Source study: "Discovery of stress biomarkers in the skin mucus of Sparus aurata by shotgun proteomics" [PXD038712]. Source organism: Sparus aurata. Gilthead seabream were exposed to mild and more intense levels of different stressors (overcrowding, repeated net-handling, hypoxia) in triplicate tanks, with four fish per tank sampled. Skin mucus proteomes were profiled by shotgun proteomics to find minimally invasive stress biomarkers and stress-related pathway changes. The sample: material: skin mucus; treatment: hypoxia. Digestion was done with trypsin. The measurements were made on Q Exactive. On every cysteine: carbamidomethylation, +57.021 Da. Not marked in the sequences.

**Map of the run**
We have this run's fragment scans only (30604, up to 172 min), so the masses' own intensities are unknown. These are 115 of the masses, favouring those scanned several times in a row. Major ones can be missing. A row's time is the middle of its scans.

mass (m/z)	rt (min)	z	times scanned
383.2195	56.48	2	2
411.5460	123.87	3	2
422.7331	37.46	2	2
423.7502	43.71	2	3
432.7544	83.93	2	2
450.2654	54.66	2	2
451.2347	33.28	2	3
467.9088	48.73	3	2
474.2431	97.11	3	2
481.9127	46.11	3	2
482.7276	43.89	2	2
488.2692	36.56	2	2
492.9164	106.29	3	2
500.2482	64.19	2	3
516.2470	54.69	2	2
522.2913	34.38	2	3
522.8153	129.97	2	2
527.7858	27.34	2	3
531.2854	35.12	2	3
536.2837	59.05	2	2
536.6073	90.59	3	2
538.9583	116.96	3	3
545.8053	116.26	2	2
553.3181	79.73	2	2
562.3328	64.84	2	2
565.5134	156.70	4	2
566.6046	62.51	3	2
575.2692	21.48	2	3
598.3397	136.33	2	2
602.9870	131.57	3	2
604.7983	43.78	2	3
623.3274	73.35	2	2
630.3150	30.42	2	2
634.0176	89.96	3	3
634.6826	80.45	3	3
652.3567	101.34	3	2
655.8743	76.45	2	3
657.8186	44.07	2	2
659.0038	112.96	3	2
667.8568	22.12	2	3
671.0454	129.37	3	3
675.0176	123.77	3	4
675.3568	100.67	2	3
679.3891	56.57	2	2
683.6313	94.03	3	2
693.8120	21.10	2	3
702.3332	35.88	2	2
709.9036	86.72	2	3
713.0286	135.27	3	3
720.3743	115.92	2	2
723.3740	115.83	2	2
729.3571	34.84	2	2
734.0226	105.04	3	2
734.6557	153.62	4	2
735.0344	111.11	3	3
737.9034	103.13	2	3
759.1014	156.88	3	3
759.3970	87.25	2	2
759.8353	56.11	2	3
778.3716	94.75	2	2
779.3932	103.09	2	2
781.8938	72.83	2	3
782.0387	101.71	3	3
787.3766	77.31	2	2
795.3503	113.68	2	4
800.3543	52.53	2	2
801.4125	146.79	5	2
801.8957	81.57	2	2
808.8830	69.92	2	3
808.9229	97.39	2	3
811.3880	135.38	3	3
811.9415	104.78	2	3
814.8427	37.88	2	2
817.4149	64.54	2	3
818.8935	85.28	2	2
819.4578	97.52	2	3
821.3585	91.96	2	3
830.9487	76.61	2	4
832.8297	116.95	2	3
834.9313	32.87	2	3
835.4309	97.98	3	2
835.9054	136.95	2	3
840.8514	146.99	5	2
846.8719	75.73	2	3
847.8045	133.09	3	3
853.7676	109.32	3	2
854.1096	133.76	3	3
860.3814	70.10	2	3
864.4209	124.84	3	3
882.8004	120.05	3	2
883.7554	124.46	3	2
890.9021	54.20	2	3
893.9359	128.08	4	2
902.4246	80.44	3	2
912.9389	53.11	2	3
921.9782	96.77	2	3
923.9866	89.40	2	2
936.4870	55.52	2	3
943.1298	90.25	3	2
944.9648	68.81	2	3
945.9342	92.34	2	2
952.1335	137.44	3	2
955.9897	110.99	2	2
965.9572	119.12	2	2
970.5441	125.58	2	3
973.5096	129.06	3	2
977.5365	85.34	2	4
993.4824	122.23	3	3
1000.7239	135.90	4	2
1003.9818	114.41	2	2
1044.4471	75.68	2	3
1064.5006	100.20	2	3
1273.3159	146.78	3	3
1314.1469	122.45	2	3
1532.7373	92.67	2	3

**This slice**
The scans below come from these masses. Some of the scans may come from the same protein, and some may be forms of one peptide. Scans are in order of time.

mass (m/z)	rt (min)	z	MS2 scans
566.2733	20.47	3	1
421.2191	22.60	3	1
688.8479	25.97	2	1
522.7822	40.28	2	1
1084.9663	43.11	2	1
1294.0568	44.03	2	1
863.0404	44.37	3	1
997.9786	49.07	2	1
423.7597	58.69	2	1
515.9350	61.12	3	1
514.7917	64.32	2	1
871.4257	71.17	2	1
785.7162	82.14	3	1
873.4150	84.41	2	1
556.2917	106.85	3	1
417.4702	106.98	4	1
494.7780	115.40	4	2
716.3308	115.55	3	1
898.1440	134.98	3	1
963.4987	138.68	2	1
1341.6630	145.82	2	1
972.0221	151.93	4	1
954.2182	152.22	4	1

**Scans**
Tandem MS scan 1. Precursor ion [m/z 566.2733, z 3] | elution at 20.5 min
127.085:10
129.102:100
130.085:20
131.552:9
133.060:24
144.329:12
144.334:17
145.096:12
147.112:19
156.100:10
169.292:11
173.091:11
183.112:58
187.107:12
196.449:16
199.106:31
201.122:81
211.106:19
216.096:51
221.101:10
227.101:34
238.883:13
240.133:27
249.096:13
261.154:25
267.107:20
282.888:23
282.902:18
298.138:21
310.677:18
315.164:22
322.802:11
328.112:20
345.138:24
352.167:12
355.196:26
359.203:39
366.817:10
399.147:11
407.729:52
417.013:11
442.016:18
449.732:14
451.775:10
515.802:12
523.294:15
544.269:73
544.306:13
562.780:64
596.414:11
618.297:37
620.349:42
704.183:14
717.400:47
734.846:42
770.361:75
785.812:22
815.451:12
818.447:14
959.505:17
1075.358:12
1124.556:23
Labelled peaks:
147.112,y1 +K
261.154,y2 +N
544.269,y5 +PGE
770.361,y7 +PE
449.732,y8²⁺ +K
1124.556,y10 +PE
562.780,y10²⁺
734.846,y13²⁺ +SQE
129.102,y1-H2O
130.085,y1-NH3
618.297,y11-H2O²⁺
211.106,b2-H2O
298.138,b3-H2O
201.122,a2
315.164,VSQ internal
345.138,SQE internal
355.196,PEK internal
Leading candidate: EVSQEPEKPEPGENK
Match probability: 99%

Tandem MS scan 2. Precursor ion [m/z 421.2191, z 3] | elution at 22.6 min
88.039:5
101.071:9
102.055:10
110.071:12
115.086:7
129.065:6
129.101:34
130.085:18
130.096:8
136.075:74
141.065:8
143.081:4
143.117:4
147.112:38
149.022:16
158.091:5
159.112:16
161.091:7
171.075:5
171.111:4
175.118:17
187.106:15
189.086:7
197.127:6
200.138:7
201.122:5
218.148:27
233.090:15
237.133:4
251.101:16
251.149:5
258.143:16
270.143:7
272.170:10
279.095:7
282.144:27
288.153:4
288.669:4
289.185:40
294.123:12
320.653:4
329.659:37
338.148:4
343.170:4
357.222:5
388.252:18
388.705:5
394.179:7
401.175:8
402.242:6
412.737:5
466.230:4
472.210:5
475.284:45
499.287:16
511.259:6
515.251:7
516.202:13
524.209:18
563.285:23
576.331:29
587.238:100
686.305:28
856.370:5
Labelled peaks:
147.112,y1 +K
218.148,y2 +A
289.185,y3 +A
388.252,y4 +V
475.284,y5 +S
576.331,y6 +T
288.669,y6²⁺
343.170,b3 +ADR
472.210,b4 +E
587.238,b5 +D
294.123,b5²⁺
686.305,b6 +V
394.179,b7²⁺ +T
129.101,y1-H2O
130.085,y1-NH3
200.138,y2-H2O
201.122,y2-NH3
856.370,b8-H2O
115.086,AA-CO internal
143.081,AA internal
143.117,VA-CO internal
159.112,SV-CO internal
161.091,TS-CO internal
171.075,TS-H2O internal
171.111,VA internal
187.106,SV internal
189.086,TS internal
258.143,SVA internal
270.143,VTS-H2O internal
288.153,VTS internal
401.175,DRE internal
516.202,DRED internal
88.039,Imm-D
102.055,Imm-E
Leading candidate: ADREDVTSVAAK
Match probability: 99%

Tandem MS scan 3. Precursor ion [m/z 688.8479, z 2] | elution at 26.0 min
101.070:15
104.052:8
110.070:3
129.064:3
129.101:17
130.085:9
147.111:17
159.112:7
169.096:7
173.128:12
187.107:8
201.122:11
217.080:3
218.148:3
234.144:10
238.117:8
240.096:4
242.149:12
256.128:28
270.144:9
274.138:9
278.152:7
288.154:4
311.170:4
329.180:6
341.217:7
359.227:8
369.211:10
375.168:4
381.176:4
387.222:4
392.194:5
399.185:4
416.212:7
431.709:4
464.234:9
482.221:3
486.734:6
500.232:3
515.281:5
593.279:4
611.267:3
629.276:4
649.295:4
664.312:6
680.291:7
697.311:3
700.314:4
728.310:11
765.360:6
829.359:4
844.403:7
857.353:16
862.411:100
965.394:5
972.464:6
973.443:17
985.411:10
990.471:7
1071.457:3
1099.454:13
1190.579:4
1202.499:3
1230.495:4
Labelled peaks:
147.111,y1 +K
234.144,y2 +S
464.234,y4 +TE
593.279,y5 +E
664.312,y6 +A
765.360,y7 +T
862.411,y8 +P
431.709,y8²⁺
990.471,y9 +Q
1190.579,y11 +SL
187.107,b2 +VS
274.138,b3 +S
387.222,b4 +L
515.281,b5 +Q
129.101,y1-H2O
130.085,y1-NH3
844.403,y8-H2O
972.464,y9-H2O
973.443,y9-NH3
486.734,y9-H2O²⁺
169.096,b2-H2O
256.128,b3-H2O
369.211,b4-H2O
159.112,a2
359.227,a4
173.128,SL-CO internal
201.122,SL internal
217.080,ES internal
242.149,LQ internal
270.144,PTA internal
288.154,SSL internal
311.170,SLQ-H2O internal
329.180,SLQ internal
399.185,PTAE internal
416.212,SSLQ internal
500.232,PTAET internal
629.276,PTAETE internal
101.070,Imm-Q
Leading candidate: VSSLQPTAETESK
Match probability: 99%

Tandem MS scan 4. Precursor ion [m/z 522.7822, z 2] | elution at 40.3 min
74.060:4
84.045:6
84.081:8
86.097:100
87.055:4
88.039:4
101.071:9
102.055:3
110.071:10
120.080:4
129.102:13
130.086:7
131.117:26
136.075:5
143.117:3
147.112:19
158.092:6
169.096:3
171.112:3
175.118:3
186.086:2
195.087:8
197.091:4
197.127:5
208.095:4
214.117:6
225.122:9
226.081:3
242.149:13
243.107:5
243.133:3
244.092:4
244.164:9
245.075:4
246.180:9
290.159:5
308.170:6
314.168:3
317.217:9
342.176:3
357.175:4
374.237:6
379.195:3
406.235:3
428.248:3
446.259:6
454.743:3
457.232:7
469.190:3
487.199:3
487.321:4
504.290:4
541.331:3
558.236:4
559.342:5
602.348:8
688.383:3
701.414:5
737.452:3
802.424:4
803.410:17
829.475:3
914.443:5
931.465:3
Labelled peaks:
147.112,y1 +K
317.217,y3 +GL
446.259,y4 +E
559.342,y5 +L
688.383,y6 +E
803.410,y7 +D
931.465,y8 +Q
242.149,b2 +LQ
357.175,b3 +D
129.102,y1-H2O
130.086,y1-NH3
428.248,y4-H2O
541.331,y5-H2O
914.443,y8-NH3
457.232,y8-H2O²⁺
225.122,b2-NH3
469.190,b4-NH3
143.117,GL-CO internal
171.112,GL internal
243.133,EL internal
244.092,QD internal
245.075,DE internal
487.199,DELE internal
84.045,Imm-E-H2O
84.081,Imm-K-NH3
86.097,Imm-L/I
88.039,Imm-D
101.071,Imm-Q
102.055,Imm-E
Leading candidate: LQDELEGLK
Match probability: 99%

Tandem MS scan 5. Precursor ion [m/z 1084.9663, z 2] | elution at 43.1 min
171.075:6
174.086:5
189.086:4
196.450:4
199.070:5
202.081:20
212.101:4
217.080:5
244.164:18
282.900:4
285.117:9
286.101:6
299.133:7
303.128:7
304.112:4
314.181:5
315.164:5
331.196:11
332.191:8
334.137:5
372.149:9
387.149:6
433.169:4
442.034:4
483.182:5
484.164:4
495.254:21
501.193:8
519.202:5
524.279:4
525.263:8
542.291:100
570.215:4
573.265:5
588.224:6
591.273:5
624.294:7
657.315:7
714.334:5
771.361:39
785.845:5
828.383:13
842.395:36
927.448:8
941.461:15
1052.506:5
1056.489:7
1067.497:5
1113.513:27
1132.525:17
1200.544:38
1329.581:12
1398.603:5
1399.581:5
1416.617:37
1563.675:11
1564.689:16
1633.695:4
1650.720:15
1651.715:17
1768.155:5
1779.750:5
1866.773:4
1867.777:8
Labelled peaks:
244.164,y2 +PK
331.196,y3 +S
542.291,y5 +PN
657.315,y6 +D
714.334,y7 +G
771.361,y8 +G
842.395,y9 +A
941.461,y10 +V
1056.489,y11 +D
1113.513,y12 +G
1200.544,y13 +S
1329.581,y14 +E
1416.617,y15 +S
1563.675,y16 +F
1650.720,y17 +S
1779.750,y18 +E
1866.773,y19 +S
202.081,b2 +NS
303.128,b3 +T
519.202,b5 +SE
524.279,y5-H2O
525.263,y5-NH3
1398.603,y15-H2O
1399.581,y15-NH3
1633.695,y17-NH3
285.117,b3-H2O
286.101,b3-NH3
372.149,b4-H2O
501.193,b5-H2O
588.224,b6-H2O
174.086,a2
171.075,ST-H2O internal
189.086,ST internal
199.070,SE-H2O internal
212.101,PN internal
217.080,SE internal
299.133,PNS internal
304.112,SES internal
1564.689,y16 iso1
1651.715,y17 iso1
1867.777,y19 iso1
Leading candidate: NSTSESFSESGDVAGGDPNSPK
Match probability: 99%

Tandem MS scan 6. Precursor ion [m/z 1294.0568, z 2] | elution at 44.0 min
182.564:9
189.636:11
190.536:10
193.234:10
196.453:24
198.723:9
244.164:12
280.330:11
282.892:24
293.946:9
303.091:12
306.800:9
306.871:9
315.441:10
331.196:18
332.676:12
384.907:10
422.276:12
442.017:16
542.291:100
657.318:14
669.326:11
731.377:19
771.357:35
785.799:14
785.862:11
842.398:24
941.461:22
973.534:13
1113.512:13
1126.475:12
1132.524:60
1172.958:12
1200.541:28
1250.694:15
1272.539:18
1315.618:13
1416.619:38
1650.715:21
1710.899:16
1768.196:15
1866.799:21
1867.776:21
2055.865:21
Relative to scan 5, the neutral mass is about 418.18 Da heavier. Recurring here: scan 5's y8, y9, y10, y12, y13, y15, y17 and y19.
Labelled peaks:
244.164,y2 +PK
331.196,y3 +S
542.291,y5 +PN
657.318,y6 +D
771.357,y8 +GG
842.398,y9 +A
941.461,y10 +V
1113.512,y12 +GD
1200.541,y13 +S
1416.619,y15 +SE
1650.715,y17 +SF
1866.799,y19 +SE
Leading candidate: SSSRN(+0.98)STSESFSESGDVAGGDPNSPK
Match probability: 70%
Alternatives: SSSRNSTSESFSESGDVAGGDPNSPK via the M+1 peak [15%]

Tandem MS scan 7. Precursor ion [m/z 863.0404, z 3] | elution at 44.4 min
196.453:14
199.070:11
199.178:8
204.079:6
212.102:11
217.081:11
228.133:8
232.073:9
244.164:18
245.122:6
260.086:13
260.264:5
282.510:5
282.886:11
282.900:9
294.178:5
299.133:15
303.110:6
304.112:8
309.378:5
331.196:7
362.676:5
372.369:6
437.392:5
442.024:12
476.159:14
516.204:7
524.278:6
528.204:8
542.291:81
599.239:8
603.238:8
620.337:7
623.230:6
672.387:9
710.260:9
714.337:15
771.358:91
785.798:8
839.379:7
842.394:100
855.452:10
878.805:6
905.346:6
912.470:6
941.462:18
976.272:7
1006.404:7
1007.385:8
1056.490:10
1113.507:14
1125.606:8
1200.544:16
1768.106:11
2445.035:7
Relative to scan 5, the neutral mass is about 418.18 Da heavier. Shared peaks include that scan's y5, y7, y8, y9, y10, y11, y12 and y13.
Labelled peaks:
244.164,y2 +PK
331.196,y3 +S
542.291,y5 +PN
714.337,y7 +GD
771.358,y8 +G
842.394,y9 +A
941.462,y10 +V
1056.490,y11 +D
1113.507,y12 +G
1200.544,y13 +S
524.278,y5-H2O
516.204,b5-NH3
603.238,b6-NH3
1006.404,b10-H2O
1007.385,b10-NH3
199.070,SE-H2O internal
212.102,PN internal
217.081,SE internal
228.133,VAG internal
260.086,SGD internal
299.133,PNS internal
304.112,N(+0.98)ST internal
Leading candidate: SSSRN(+0.98)STSESFSESGDVAGGDPNSPK
Match probability: 90%

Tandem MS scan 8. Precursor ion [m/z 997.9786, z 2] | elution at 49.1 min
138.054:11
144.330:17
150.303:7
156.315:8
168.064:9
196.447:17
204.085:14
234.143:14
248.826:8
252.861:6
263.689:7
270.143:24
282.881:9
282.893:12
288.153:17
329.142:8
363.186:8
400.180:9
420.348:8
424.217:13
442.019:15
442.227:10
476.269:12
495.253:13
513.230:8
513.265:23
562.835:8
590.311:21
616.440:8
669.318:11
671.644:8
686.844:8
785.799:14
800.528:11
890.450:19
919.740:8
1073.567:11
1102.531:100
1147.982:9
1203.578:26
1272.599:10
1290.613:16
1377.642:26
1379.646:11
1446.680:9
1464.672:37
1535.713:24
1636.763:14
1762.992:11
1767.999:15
Labelled peaks:
234.143,y2 +SK
363.186,y3 +E
476.269,y4 +L
590.311,y5 +N
890.450,y8 +SNV
1102.531,y10 +PD
1203.578,y11 +T
1290.613,y12 +S
1377.642,y13 +S
1464.672,y14 +S
1535.713,y15 +A
1636.763,y16 +T
288.153,b3 +SSI
1272.599,y12-H2O
270.143,b3-H2O
442.227,b5-H2O
513.265,b6-H2O
513.230,PDSNV internal
Leading candidate: SSIATASSSTPDSNVNLESK
Match probability: 99%

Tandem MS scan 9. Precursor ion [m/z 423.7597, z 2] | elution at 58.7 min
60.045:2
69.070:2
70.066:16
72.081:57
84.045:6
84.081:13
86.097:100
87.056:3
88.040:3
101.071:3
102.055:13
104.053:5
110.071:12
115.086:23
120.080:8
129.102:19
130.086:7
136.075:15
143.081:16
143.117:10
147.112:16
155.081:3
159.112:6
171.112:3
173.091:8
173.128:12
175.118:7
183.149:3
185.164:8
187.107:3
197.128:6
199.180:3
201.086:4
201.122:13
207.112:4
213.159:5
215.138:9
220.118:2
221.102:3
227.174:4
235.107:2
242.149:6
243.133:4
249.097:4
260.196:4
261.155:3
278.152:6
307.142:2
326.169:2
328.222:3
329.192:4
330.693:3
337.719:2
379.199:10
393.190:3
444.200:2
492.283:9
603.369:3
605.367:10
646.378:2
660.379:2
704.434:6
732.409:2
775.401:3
Labelled peaks:
147.112,y1 +K
278.152,y2 +M
379.199,y3 +T
492.283,y4 +L
605.367,y5 +L
704.434,y6 +V
143.081,b2 +AA
242.149,b3 +V
129.102,y1-H2O
130.086,y1-NH3
115.086,a2
143.117,AV-CO internal
171.112,AV internal
185.164,VL-CO internal
197.128,LT-H2O internal
199.180,LL-CO internal
213.159,VL internal
215.138,LT internal
227.174,LL internal
328.222,LLT internal
72.081,Imm-V
84.081,Imm-K-NH3
86.097,Imm-L/I
104.053,Imm-M
Leading candidate: AAVLLTMK
Match probability: 99%

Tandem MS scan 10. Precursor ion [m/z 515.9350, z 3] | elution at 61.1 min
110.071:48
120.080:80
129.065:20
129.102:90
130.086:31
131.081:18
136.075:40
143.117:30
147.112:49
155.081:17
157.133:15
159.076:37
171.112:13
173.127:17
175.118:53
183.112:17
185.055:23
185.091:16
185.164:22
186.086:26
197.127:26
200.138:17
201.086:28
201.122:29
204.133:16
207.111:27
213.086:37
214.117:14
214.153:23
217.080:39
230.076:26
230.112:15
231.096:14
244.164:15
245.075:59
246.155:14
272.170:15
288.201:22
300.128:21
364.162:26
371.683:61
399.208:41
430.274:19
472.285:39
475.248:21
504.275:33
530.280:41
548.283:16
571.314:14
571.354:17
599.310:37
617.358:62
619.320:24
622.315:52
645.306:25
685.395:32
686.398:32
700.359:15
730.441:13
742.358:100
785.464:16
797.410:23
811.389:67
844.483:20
Labelled peaks:
147.112,y1 +K
475.248,y4 +EQA
622.315,y5 +F
599.310,b5
811.389,b7 +PD
129.102,y1-H2O
130.086,y1-NH3
200.138,y2-H2O
201.122,y2-NH3
157.133,a2
571.314,a5
120.080,Imm-F
Leading candidate: LAREEPDIFEQAK
Match probability: 90%

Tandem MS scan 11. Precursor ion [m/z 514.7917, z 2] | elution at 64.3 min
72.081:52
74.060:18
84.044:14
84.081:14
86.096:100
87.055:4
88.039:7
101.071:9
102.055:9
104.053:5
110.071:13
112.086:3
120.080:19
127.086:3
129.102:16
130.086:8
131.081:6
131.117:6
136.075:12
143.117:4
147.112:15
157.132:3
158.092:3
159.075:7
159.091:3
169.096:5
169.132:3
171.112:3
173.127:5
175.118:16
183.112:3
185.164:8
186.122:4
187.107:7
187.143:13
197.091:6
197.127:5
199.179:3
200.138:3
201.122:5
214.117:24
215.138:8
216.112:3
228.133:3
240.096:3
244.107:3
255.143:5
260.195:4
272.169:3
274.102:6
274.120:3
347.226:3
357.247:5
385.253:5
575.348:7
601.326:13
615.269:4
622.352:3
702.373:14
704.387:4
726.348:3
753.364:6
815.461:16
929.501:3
Labelled peaks:
175.118,y1 +R
272.169,y2 +P
385.253,y3 +L
601.326,y5 +SE
702.373,y6 +T
815.461,y7 +L
929.501,y8 +N
214.117,b2 +VN
158.092,y1-NH3
255.143,y2-NH3
197.091,b2-NH3
186.122,a2
187.143,LT-CO internal
197.127,LT-H2O internal
200.138,NL-CO internal
215.138,LT internal
228.133,NL internal
72.081,Imm-V
74.060,Imm-T
84.044,Imm-E-H2O
86.096,Imm-L/I
87.055,Imm-N
102.055,Imm-E
112.086,Imm-R-NH3
Leading candidate: VNLTSELPR
Match probability: 99%

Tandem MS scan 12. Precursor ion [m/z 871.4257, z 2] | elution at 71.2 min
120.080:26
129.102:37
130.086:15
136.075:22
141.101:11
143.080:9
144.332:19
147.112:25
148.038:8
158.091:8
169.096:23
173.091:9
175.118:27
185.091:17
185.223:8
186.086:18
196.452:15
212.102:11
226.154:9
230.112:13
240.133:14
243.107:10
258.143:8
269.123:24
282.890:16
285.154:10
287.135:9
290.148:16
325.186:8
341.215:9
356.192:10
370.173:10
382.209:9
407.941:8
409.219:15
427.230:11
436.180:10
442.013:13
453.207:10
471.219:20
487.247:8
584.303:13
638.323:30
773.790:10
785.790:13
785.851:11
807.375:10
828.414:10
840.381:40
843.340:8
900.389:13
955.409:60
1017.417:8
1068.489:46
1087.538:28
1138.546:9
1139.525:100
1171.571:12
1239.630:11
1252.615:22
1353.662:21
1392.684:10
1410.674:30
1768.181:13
Labelled peaks:
175.118,y1 +R
409.219,y3 +SF
638.323,y5 +TQ
840.381,y7 +SD
955.409,y8 +D
1068.489,y9 +L
1139.525,y10 +A
1252.615,y11 +I
1353.662,y12 +T
1410.674,y13 +G
158.091,y1-NH3
1392.684,y13-H2O
185.091,b2-H2O
370.173,b4-H2O
471.219,b5-H2O
584.303,b6-H2O
186.086,QG internal
212.102,TQ-H2O internal
230.112,TQ internal
269.123,TQG-H2O internal
287.135,TQG internal
120.080,Imm-F
Leading candidate: TTQGTIALDSDTQSFR via the M+1 peak
Match probability: 99%

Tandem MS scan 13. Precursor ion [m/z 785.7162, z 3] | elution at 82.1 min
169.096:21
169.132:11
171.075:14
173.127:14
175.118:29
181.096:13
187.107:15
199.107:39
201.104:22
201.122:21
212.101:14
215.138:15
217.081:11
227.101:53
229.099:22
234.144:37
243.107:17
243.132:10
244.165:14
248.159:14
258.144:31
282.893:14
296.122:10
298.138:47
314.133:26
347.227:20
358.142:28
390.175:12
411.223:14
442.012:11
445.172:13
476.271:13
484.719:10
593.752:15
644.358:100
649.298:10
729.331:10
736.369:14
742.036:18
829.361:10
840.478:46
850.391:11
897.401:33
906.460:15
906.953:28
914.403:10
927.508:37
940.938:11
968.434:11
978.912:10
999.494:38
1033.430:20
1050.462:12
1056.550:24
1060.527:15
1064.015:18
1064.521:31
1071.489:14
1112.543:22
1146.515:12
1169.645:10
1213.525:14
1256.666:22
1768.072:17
Labelled peaks:
234.144,y2 +SK
347.227,y3 +I
476.271,y4 +E
644.358,y6 +PA
840.478,y8 +PV
927.508,y9 +S
1056.550,y10 +E
1169.645,y11 +L
1256.666,y12 +S
999.494,y19²⁺
1064.015,y20²⁺ +E
1112.543,y21²⁺ +P
742.036,y21³⁺
229.099,b2 +MP
358.142,b3 +E
445.172,b4 +S
593.752,b11²⁺
201.104,a2
296.122,PES-H2O internal
298.138,PAE internal
314.133,PES internal
411.223,PAEI internal
1064.521,y20²⁺ iso1
Leading candidate: MPESVTSETHSLESPVPAEISK
Match probability: 99%

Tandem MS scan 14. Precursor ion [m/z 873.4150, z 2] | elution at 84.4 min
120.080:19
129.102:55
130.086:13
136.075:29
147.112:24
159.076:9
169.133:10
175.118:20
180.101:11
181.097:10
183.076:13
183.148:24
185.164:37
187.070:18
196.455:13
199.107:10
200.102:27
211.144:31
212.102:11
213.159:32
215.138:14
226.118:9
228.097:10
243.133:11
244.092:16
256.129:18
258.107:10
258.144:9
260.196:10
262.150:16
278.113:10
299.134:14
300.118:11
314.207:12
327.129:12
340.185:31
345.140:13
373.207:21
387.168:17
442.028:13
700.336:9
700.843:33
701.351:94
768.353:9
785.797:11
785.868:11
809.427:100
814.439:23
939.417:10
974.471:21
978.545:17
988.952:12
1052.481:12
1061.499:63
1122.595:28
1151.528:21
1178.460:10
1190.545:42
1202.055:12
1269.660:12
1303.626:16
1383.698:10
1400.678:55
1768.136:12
Labelled peaks:
175.118,y1 +R
262.150,y2 +S
701.351,y6
814.439,y7 +L
974.471,y8 +C
1061.499,y9 +S
1190.545,y10 +E
1303.626,y11 +L
1400.678,y12 +P
700.843,y12²⁺
187.070,b2 +AD
244.092,b3 +G
345.140,b4 +T
327.129,b4-H2O
159.076,a2
256.129,GTP internal
340.185,PLE internal
Leading candidate: ADGTPLESCLPNVESR via the M+1 peak
Match probability: 99%

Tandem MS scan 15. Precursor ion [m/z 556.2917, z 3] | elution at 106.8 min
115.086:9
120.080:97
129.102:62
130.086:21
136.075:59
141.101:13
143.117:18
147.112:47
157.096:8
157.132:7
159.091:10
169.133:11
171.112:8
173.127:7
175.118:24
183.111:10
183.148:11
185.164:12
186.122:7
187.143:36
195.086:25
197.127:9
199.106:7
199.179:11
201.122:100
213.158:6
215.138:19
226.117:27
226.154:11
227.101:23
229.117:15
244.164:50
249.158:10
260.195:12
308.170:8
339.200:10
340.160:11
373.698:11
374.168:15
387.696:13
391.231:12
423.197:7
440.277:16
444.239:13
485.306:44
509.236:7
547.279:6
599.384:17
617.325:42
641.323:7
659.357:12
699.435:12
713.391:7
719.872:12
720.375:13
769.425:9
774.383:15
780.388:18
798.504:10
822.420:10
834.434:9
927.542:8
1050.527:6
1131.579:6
Labelled peaks:
147.112,y1 +K
244.164,y2 +P
391.231,y3 +F
617.325,y5 +PE
780.388,y6 +Y
1131.579,y9 +THL
719.872,y12²⁺ +GHI
229.117,b2 +DI
423.197,b4 +GH
774.383,b7 +ITH
387.696,b7²⁺
444.239,b8²⁺ +L
1050.527,b9 +Y
129.102,y1-H2O
130.086,y1-NH3
226.154,y2-H2O
201.122,a2
143.117,IG-CO internal
171.112,IG internal
187.143,IT-CO internal
195.086,GH internal
197.127,IT-H2O internal
199.106,PE-CO internal
215.138,IT internal
227.101,PE internal
308.170,IGH internal
374.168,PEF internal
120.080,Imm-F
136.075,Imm-Y
720.375,y12²⁺ iso1
Leading candidate: DIGHITHLYPEFPK
Match probability: 99%

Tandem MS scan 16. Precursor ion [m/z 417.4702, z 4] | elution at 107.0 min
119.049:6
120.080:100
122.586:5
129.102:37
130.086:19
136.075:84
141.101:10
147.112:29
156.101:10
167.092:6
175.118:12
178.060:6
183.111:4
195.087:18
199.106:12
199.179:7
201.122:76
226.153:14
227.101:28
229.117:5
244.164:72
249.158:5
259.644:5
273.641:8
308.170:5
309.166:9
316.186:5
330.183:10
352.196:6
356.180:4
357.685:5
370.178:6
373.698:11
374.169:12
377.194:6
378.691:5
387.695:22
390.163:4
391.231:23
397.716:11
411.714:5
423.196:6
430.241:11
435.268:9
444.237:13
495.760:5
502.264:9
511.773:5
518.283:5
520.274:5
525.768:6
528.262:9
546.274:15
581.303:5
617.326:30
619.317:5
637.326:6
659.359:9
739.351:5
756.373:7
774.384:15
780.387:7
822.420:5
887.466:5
Same neutral mass as scan 15, at another charge and at about the same time. Recurring here: that scan's b7, b7²⁺, b8²⁺, y1, y2, y3, y5 and y6.
Labelled peaks:
147.112,y1 +K
244.164,y2 +P
122.586,y2²⁺
391.231,y3 +F
520.274,y4 +E
617.326,y5 +P
309.166,y5²⁺
780.387,y6 +Y
229.117,b2 +DI
423.196,b4 +GH
637.326,b6 +IT
774.384,b7 +H
387.695,b7²⁺
887.466,b8 +L
444.237,b8²⁺
525.768,b9²⁺ +Y
129.102,y1-H2O
130.086,y1-NH3
226.153,y2-H2O
502.264,y4-H2O
619.317,b6-H2O
756.373,b7-H2O
378.691,b7-H2O²⁺
201.122,a2
167.092,GH-CO internal
195.087,GH internal
199.106,PE-CO internal
227.101,PE internal
308.170,IGH internal
352.196,HIT internal
374.169,PEF internal
390.163,YPE internal
120.080,Imm-F
136.075,Imm-Y
Leading candidate: DIGHITHLYPEFPK
Match probability: 99%

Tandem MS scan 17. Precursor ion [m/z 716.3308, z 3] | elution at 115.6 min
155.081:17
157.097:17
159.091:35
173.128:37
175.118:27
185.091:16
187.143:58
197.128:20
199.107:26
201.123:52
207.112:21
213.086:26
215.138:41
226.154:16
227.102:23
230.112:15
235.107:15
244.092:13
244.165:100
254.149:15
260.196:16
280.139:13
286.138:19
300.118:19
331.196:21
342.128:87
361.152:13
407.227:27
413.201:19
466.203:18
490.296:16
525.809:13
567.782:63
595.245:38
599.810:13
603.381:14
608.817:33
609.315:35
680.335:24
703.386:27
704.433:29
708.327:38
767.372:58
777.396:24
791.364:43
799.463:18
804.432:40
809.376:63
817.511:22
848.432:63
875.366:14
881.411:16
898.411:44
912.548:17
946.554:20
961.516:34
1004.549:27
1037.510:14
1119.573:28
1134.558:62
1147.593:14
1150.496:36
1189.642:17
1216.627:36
Labelled peaks:
244.165,y2 +PK
407.227,y3 +Y
680.335,y6 +AAM
767.372,y7 +S
898.411,y8 +M
280.139,b3 +AAH
466.203,b5 +GE
595.245,b6 +E
708.327,b7 +I
809.376,b8 +T
1150.496,b11 +PED
226.154,y2-H2O
791.364,b8-H2O
230.112,SAA internal
342.128,PED internal
361.152,MSAA internal
Leading candidate: AAHGEEITPEDVMSAAMYPK
Match probability: 99%

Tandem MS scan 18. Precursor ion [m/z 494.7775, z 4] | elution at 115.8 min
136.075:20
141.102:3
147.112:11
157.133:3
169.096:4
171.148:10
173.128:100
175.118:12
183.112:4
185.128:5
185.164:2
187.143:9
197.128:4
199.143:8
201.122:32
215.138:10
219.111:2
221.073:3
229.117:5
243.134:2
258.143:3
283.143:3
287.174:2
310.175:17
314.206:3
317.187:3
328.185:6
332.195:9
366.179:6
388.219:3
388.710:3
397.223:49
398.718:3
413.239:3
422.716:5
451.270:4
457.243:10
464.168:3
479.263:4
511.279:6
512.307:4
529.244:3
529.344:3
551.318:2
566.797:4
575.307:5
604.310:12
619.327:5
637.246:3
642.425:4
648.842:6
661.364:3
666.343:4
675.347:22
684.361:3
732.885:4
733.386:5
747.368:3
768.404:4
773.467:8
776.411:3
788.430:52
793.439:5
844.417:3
Labelled peaks:
175.118,y1 +R
793.439,y6
397.223,y6²⁺
511.279,y8²⁺ +LD
575.307,y9²⁺ +Q
648.842,y10²⁺ +F
684.361,y11²⁺ +A
732.885,y12²⁺ +P
768.404,y13²⁺ +A
199.143,b2 +VV
328.185,b3 +E
512.307,b5 +IA
776.411,y6-NH3
388.219,y6-H2O²⁺
388.710,y6-NH3²⁺
566.797,y9-NH3²⁺
310.175,b3-H2O
171.148,a2
413.239,VEIA internal
619.327,PHLRD internal
733.386,y12²⁺ iso1
Leading candidate: VVEIAPAFQLDPHLRDR
Match probability: 90%

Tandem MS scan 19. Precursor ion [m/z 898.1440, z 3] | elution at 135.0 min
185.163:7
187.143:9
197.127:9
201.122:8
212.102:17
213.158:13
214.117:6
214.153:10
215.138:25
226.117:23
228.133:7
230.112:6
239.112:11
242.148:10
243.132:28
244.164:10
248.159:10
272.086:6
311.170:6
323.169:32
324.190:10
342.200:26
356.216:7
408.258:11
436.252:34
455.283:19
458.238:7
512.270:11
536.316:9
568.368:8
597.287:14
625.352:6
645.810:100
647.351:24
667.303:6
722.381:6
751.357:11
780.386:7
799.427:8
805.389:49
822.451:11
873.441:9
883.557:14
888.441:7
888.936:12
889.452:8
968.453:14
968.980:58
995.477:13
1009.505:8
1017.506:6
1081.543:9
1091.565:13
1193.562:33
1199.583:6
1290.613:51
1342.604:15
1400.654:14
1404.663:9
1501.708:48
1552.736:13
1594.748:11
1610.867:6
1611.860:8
Labelled peaks:
805.389,y6
968.453,y7 +Y
1193.562,y9 +PQ
597.287,y9²⁺
1290.613,y10 +P
645.810,y10²⁺
1404.663,y11 +N
1501.708,y12 +P
751.357,y12²⁺
968.980,y16²⁺
243.132,b2 +EI
342.200,b3 +V
455.283,b4 +L
568.368,b5 +L
324.190,b3-H2O
215.138,a2
185.163,IV-CO internal
201.122,LS internal
212.102,PN internal
213.158,IV internal
214.153,QL-CO internal
226.117,PQ internal
242.148,QL internal
323.169,PPQ internal
436.252,PPQL internal
647.351,PPQLPN internal
Leading candidate: EIVLLSTPPQLPNPPQYPQYQNR
Match probability: 99%

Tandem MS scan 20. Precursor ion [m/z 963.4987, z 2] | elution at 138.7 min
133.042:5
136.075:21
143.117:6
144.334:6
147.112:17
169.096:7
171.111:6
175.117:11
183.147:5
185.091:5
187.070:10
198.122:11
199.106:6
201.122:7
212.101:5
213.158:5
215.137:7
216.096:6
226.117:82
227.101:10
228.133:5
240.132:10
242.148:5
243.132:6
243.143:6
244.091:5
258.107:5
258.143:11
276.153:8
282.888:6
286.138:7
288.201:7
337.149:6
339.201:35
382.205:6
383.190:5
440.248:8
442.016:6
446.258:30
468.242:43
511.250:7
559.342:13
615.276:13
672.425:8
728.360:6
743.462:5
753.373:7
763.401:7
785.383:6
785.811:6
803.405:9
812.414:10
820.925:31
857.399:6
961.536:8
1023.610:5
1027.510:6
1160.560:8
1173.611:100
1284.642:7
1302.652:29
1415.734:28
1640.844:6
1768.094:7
Labelled peaks:
147.112,y1 +K
276.153,y2 +E
446.258,y4 +GL
559.342,y5 +I
672.425,y6 +L
743.462,y7 +A
961.536,y9 +SM
1173.611,y11 +PD
1302.652,y12 +E
1415.734,y13 +L
1640.844,y15 +PQ
820.925,y15²⁺
187.070,b2 +EG
286.138,b3 +V
383.190,b4 +P
511.250,b5 +Q
753.373,b7 +LE
1284.642,y12-H2O
763.401,y14-H2O²⁺
812.414,y15-NH3²⁺
258.143,a3
143.117,IG-CO internal
171.111,IG internal
198.122,PQ-CO internal
199.106,EP-CO internal
215.137,LE-CO internal
226.117,PQ internal
227.101,EP internal
242.148,QL internal
243.132,LE internal
339.201,PQL internal
382.205,GVPQ internal
468.242,PQLE internal
615.276,PDSMAL internal
Leading candidate: EGVPQLEPDSMALIGLEK
Match probability: 99%

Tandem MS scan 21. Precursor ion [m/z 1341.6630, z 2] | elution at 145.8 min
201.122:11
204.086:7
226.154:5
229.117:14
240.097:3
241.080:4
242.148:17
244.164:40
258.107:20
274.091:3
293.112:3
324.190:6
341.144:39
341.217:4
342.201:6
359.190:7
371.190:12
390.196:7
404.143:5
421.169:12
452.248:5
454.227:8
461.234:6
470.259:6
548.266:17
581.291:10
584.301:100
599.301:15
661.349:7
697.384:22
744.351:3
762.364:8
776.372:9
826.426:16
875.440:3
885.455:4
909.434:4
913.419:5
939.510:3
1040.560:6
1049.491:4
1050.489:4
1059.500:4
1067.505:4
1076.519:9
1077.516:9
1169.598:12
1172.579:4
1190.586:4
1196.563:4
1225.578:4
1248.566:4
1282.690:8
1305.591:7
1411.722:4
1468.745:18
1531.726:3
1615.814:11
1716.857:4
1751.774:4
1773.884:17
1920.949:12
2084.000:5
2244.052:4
Labelled peaks:
244.164,y2 +PK
359.190,y3 +D
584.301,y5 +PQ
697.384,y6 +L
826.426,y7 +E
939.510,y8 +I
1040.560,y9 +T
1169.598,y10 +E
1282.690,y11 +I
1411.722,y12 +E
1468.745,y13 +G
1615.814,y14 +F
1716.857,y15 +T
1773.884,y16 +G
1920.949,y17 +F
2084.000,y18 +Y
229.117,b2 +EV
342.201,b3 +I
470.259,b4 +Q
599.301,b5 +E
762.364,b6 +Y
909.434,b7 +F
1067.505,b9 +GT
226.154,y2-H2O
324.190,b3-H2O
452.248,b4-H2O
581.291,b5-H2O
744.351,b6-H2O
1049.491,b9-H2O
1196.563,b10-H2O
201.122,a2
240.097,QE-H2O internal
242.148,IQ internal
258.107,QE internal
293.112,EY internal
341.144,PQD internal
341.217,VIQ internal
371.190,IQE internal
421.169,QEY internal
454.227,LPQD internal
1050.489,b9-H2O iso1
Leading candidate: EVIQEYFGTFGEIETIELPQDPK
Match probability: 99%

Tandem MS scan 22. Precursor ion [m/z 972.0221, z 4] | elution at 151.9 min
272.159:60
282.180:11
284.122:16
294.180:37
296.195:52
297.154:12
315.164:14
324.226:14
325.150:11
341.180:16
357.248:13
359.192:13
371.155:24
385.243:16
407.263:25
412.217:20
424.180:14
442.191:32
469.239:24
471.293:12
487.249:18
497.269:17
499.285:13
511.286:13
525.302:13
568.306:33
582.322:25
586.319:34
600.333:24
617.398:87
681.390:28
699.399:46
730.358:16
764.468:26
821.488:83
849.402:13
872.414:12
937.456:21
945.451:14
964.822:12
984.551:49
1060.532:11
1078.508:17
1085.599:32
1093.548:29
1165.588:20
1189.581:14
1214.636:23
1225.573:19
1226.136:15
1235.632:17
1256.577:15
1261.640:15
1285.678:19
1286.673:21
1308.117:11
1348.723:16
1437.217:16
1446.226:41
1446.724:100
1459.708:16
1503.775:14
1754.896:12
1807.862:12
Labelled peaks:
294.180,y2 +FK
407.263,y3 +I
617.398,y5 +PI
764.468,y6 +F
821.488,y7 +G
984.551,y8 +Y
1085.599,y9 +T
1214.636,y10 +E
1285.678,y11 +A
1503.775,y13 +AF
1446.226,y27²⁺
272.159,b3 +SLA
385.243,b4 +I
600.333,b7 +SAG
699.399,b8 +V
1437.217,y27-H2O²⁺
525.302,b6-H2O
582.322,b7-H2O
681.390,b8-H2O
357.248,a4
282.180,API internal
284.122,DAP internal
296.195,VPV internal
315.164,SAGV internal
324.226,PII internal
371.155,PGTD internal
442.191,PGTDA internal
471.293,FPII internal
1286.673,y11 iso1
1446.724,y27²⁺ iso1
Leading candidate: SLAISAGVPVVPGTDAPIASLHEAQAFAETYGFPIIFK
Match probability: 90%

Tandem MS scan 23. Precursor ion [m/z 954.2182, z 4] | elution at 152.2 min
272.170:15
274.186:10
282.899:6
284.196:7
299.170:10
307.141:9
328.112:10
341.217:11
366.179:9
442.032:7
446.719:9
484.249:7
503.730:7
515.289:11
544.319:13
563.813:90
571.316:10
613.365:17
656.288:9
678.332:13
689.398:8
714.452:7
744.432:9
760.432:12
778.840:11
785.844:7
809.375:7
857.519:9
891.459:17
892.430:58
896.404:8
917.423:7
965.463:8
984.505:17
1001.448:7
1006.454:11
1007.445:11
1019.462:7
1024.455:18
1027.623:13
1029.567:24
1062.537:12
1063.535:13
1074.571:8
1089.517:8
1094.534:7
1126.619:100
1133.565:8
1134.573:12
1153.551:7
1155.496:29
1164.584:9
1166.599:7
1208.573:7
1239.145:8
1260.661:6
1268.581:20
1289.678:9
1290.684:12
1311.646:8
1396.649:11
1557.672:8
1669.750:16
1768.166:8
Labelled peaks:
274.186,y2 +VR
613.365,y5 +PIE
760.432,y6 +F
1029.567,y9 +PTA
515.289,y9²⁺
1126.619,y10 +P
563.813,y10²⁺
1289.678,y11 +Y
678.332,b5
809.375,b6 +M
896.404,b7 +S
1024.455,b8 +Q
1155.496,b9 +M
1268.581,b10 +I
1396.649,b11 +Q
778.840,b12²⁺ +C
1669.750,b13 +L
1006.454,b8-H2O
1007.445,b8-NH3
503.730,b8-H2O²⁺
328.112,PDD internal
656.288,PDDTIN internal
1290.684,y11 iso1
Leading candidate: (+42.01)-AQWIHMSQMIQCLPDDTINSLYPPTAFPIEVR
Match probability: 90%

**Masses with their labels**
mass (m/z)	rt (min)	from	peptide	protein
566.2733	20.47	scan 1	EVSQEPEKPEPGENK	fam83ha
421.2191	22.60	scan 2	ADREDVTSVAAK	Uncharacterized LOC115576412 (A0A671WK44)
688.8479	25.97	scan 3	VSSLQPTAETESK	fam83ha
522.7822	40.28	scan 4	LQDELEGLK	golgb1
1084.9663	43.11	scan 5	NSTSESFSESGDVAGGDPNSPK	pdcd4a
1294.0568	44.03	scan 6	SSSRN(+0.98)STSESFSESGDVAGGDPNSPK (uncertain)	pdcd4a
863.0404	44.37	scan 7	SSSRN(+0.98)STSESFSESGDVAGGDPNSPK	pdcd4a
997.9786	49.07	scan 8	SSIATASSSTPDSNVNLESK	Uncharacterized LOC115576412 (A0A671WK44)
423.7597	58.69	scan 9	AAVLLTMK	pdcd4a
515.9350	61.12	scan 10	LAREEPDIFEQAK	TJP1
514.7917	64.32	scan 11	VNLTSELPR	IARS2
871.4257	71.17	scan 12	TTQGTIALDSDTQSFR via the M+1 peak	Uncharacterized LOC115576412 (A0A671WK44)
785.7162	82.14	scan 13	MPESVTSETHSLESPVPAEISK	fam83ha
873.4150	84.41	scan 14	ADGTPLESCLPNVESR via the M+1 peak	fam83ha
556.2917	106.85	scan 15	DIGHITHLYPEFPK	stat6
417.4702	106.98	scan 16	DIGHITHLYPEFPK	stat6
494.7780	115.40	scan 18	VVEIAPAFQLDPHLRDR	Pyruvate carboxylase (A0A671YZ76)
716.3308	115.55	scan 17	AAHGEEITPEDVMSAAMYPK	Pyruvate carboxylase (A0A671YZ76)
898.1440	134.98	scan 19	EIVLLSTPPQLPNPPQYPQYQNR	stat6
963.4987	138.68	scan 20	EGVPQLEPDSMALIGLEK	TDP2
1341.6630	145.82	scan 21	EVIQEYFGTFGEIETIELPQDPK	HNRNPAB
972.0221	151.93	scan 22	SLAISAGVPVVPGTDAPIASLHEAQAFAETYGFPIIFK	Pyruvate carboxylase (A0A671YZ76)
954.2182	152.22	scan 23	(+42.01)-AQWIHMSQMIQCLPDDTINSLYPPTAFPIEVR	stat6

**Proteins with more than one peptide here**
- Scans 1, 3, 13 and 14: 4 peptides of Protein FAM83H-like (fam83ha, A0A671XJY7). These scans cover residues 1165-1177, 1212-1227, 1367-1388 and 1393-1407 of its 1568 residues.
- Scans 2, 8 and 12: 3 peptides of Uncharacterized LOC115576412 (LOC115576412, A0A671WK44). These scans cover residues 941-956, 1049-1068 and 1800-1811 of its 2113 residues.
- Scans 5, 6, 7 and 9: 3 peptides of Programmed cell death protein 4 (pdcd4a, A0A671X7B3). These scans cover residues 70-95 and 300-307 of its 468 residues.
- Scans 15, 16, 19 and 23: 3 peptides of Signal transducer and activator of transcription (stat6, A0A671XTV0). These scans cover residues 2-33, 114-136 and 630-643 of its 759 residues.
- Scans 17, 18 and 22: 3 peptides of Pyruvate carboxylase (PC, A0A671YZ76). These scans cover residues 164-201, 281-297 and 1003-1022 of its 1186 residues.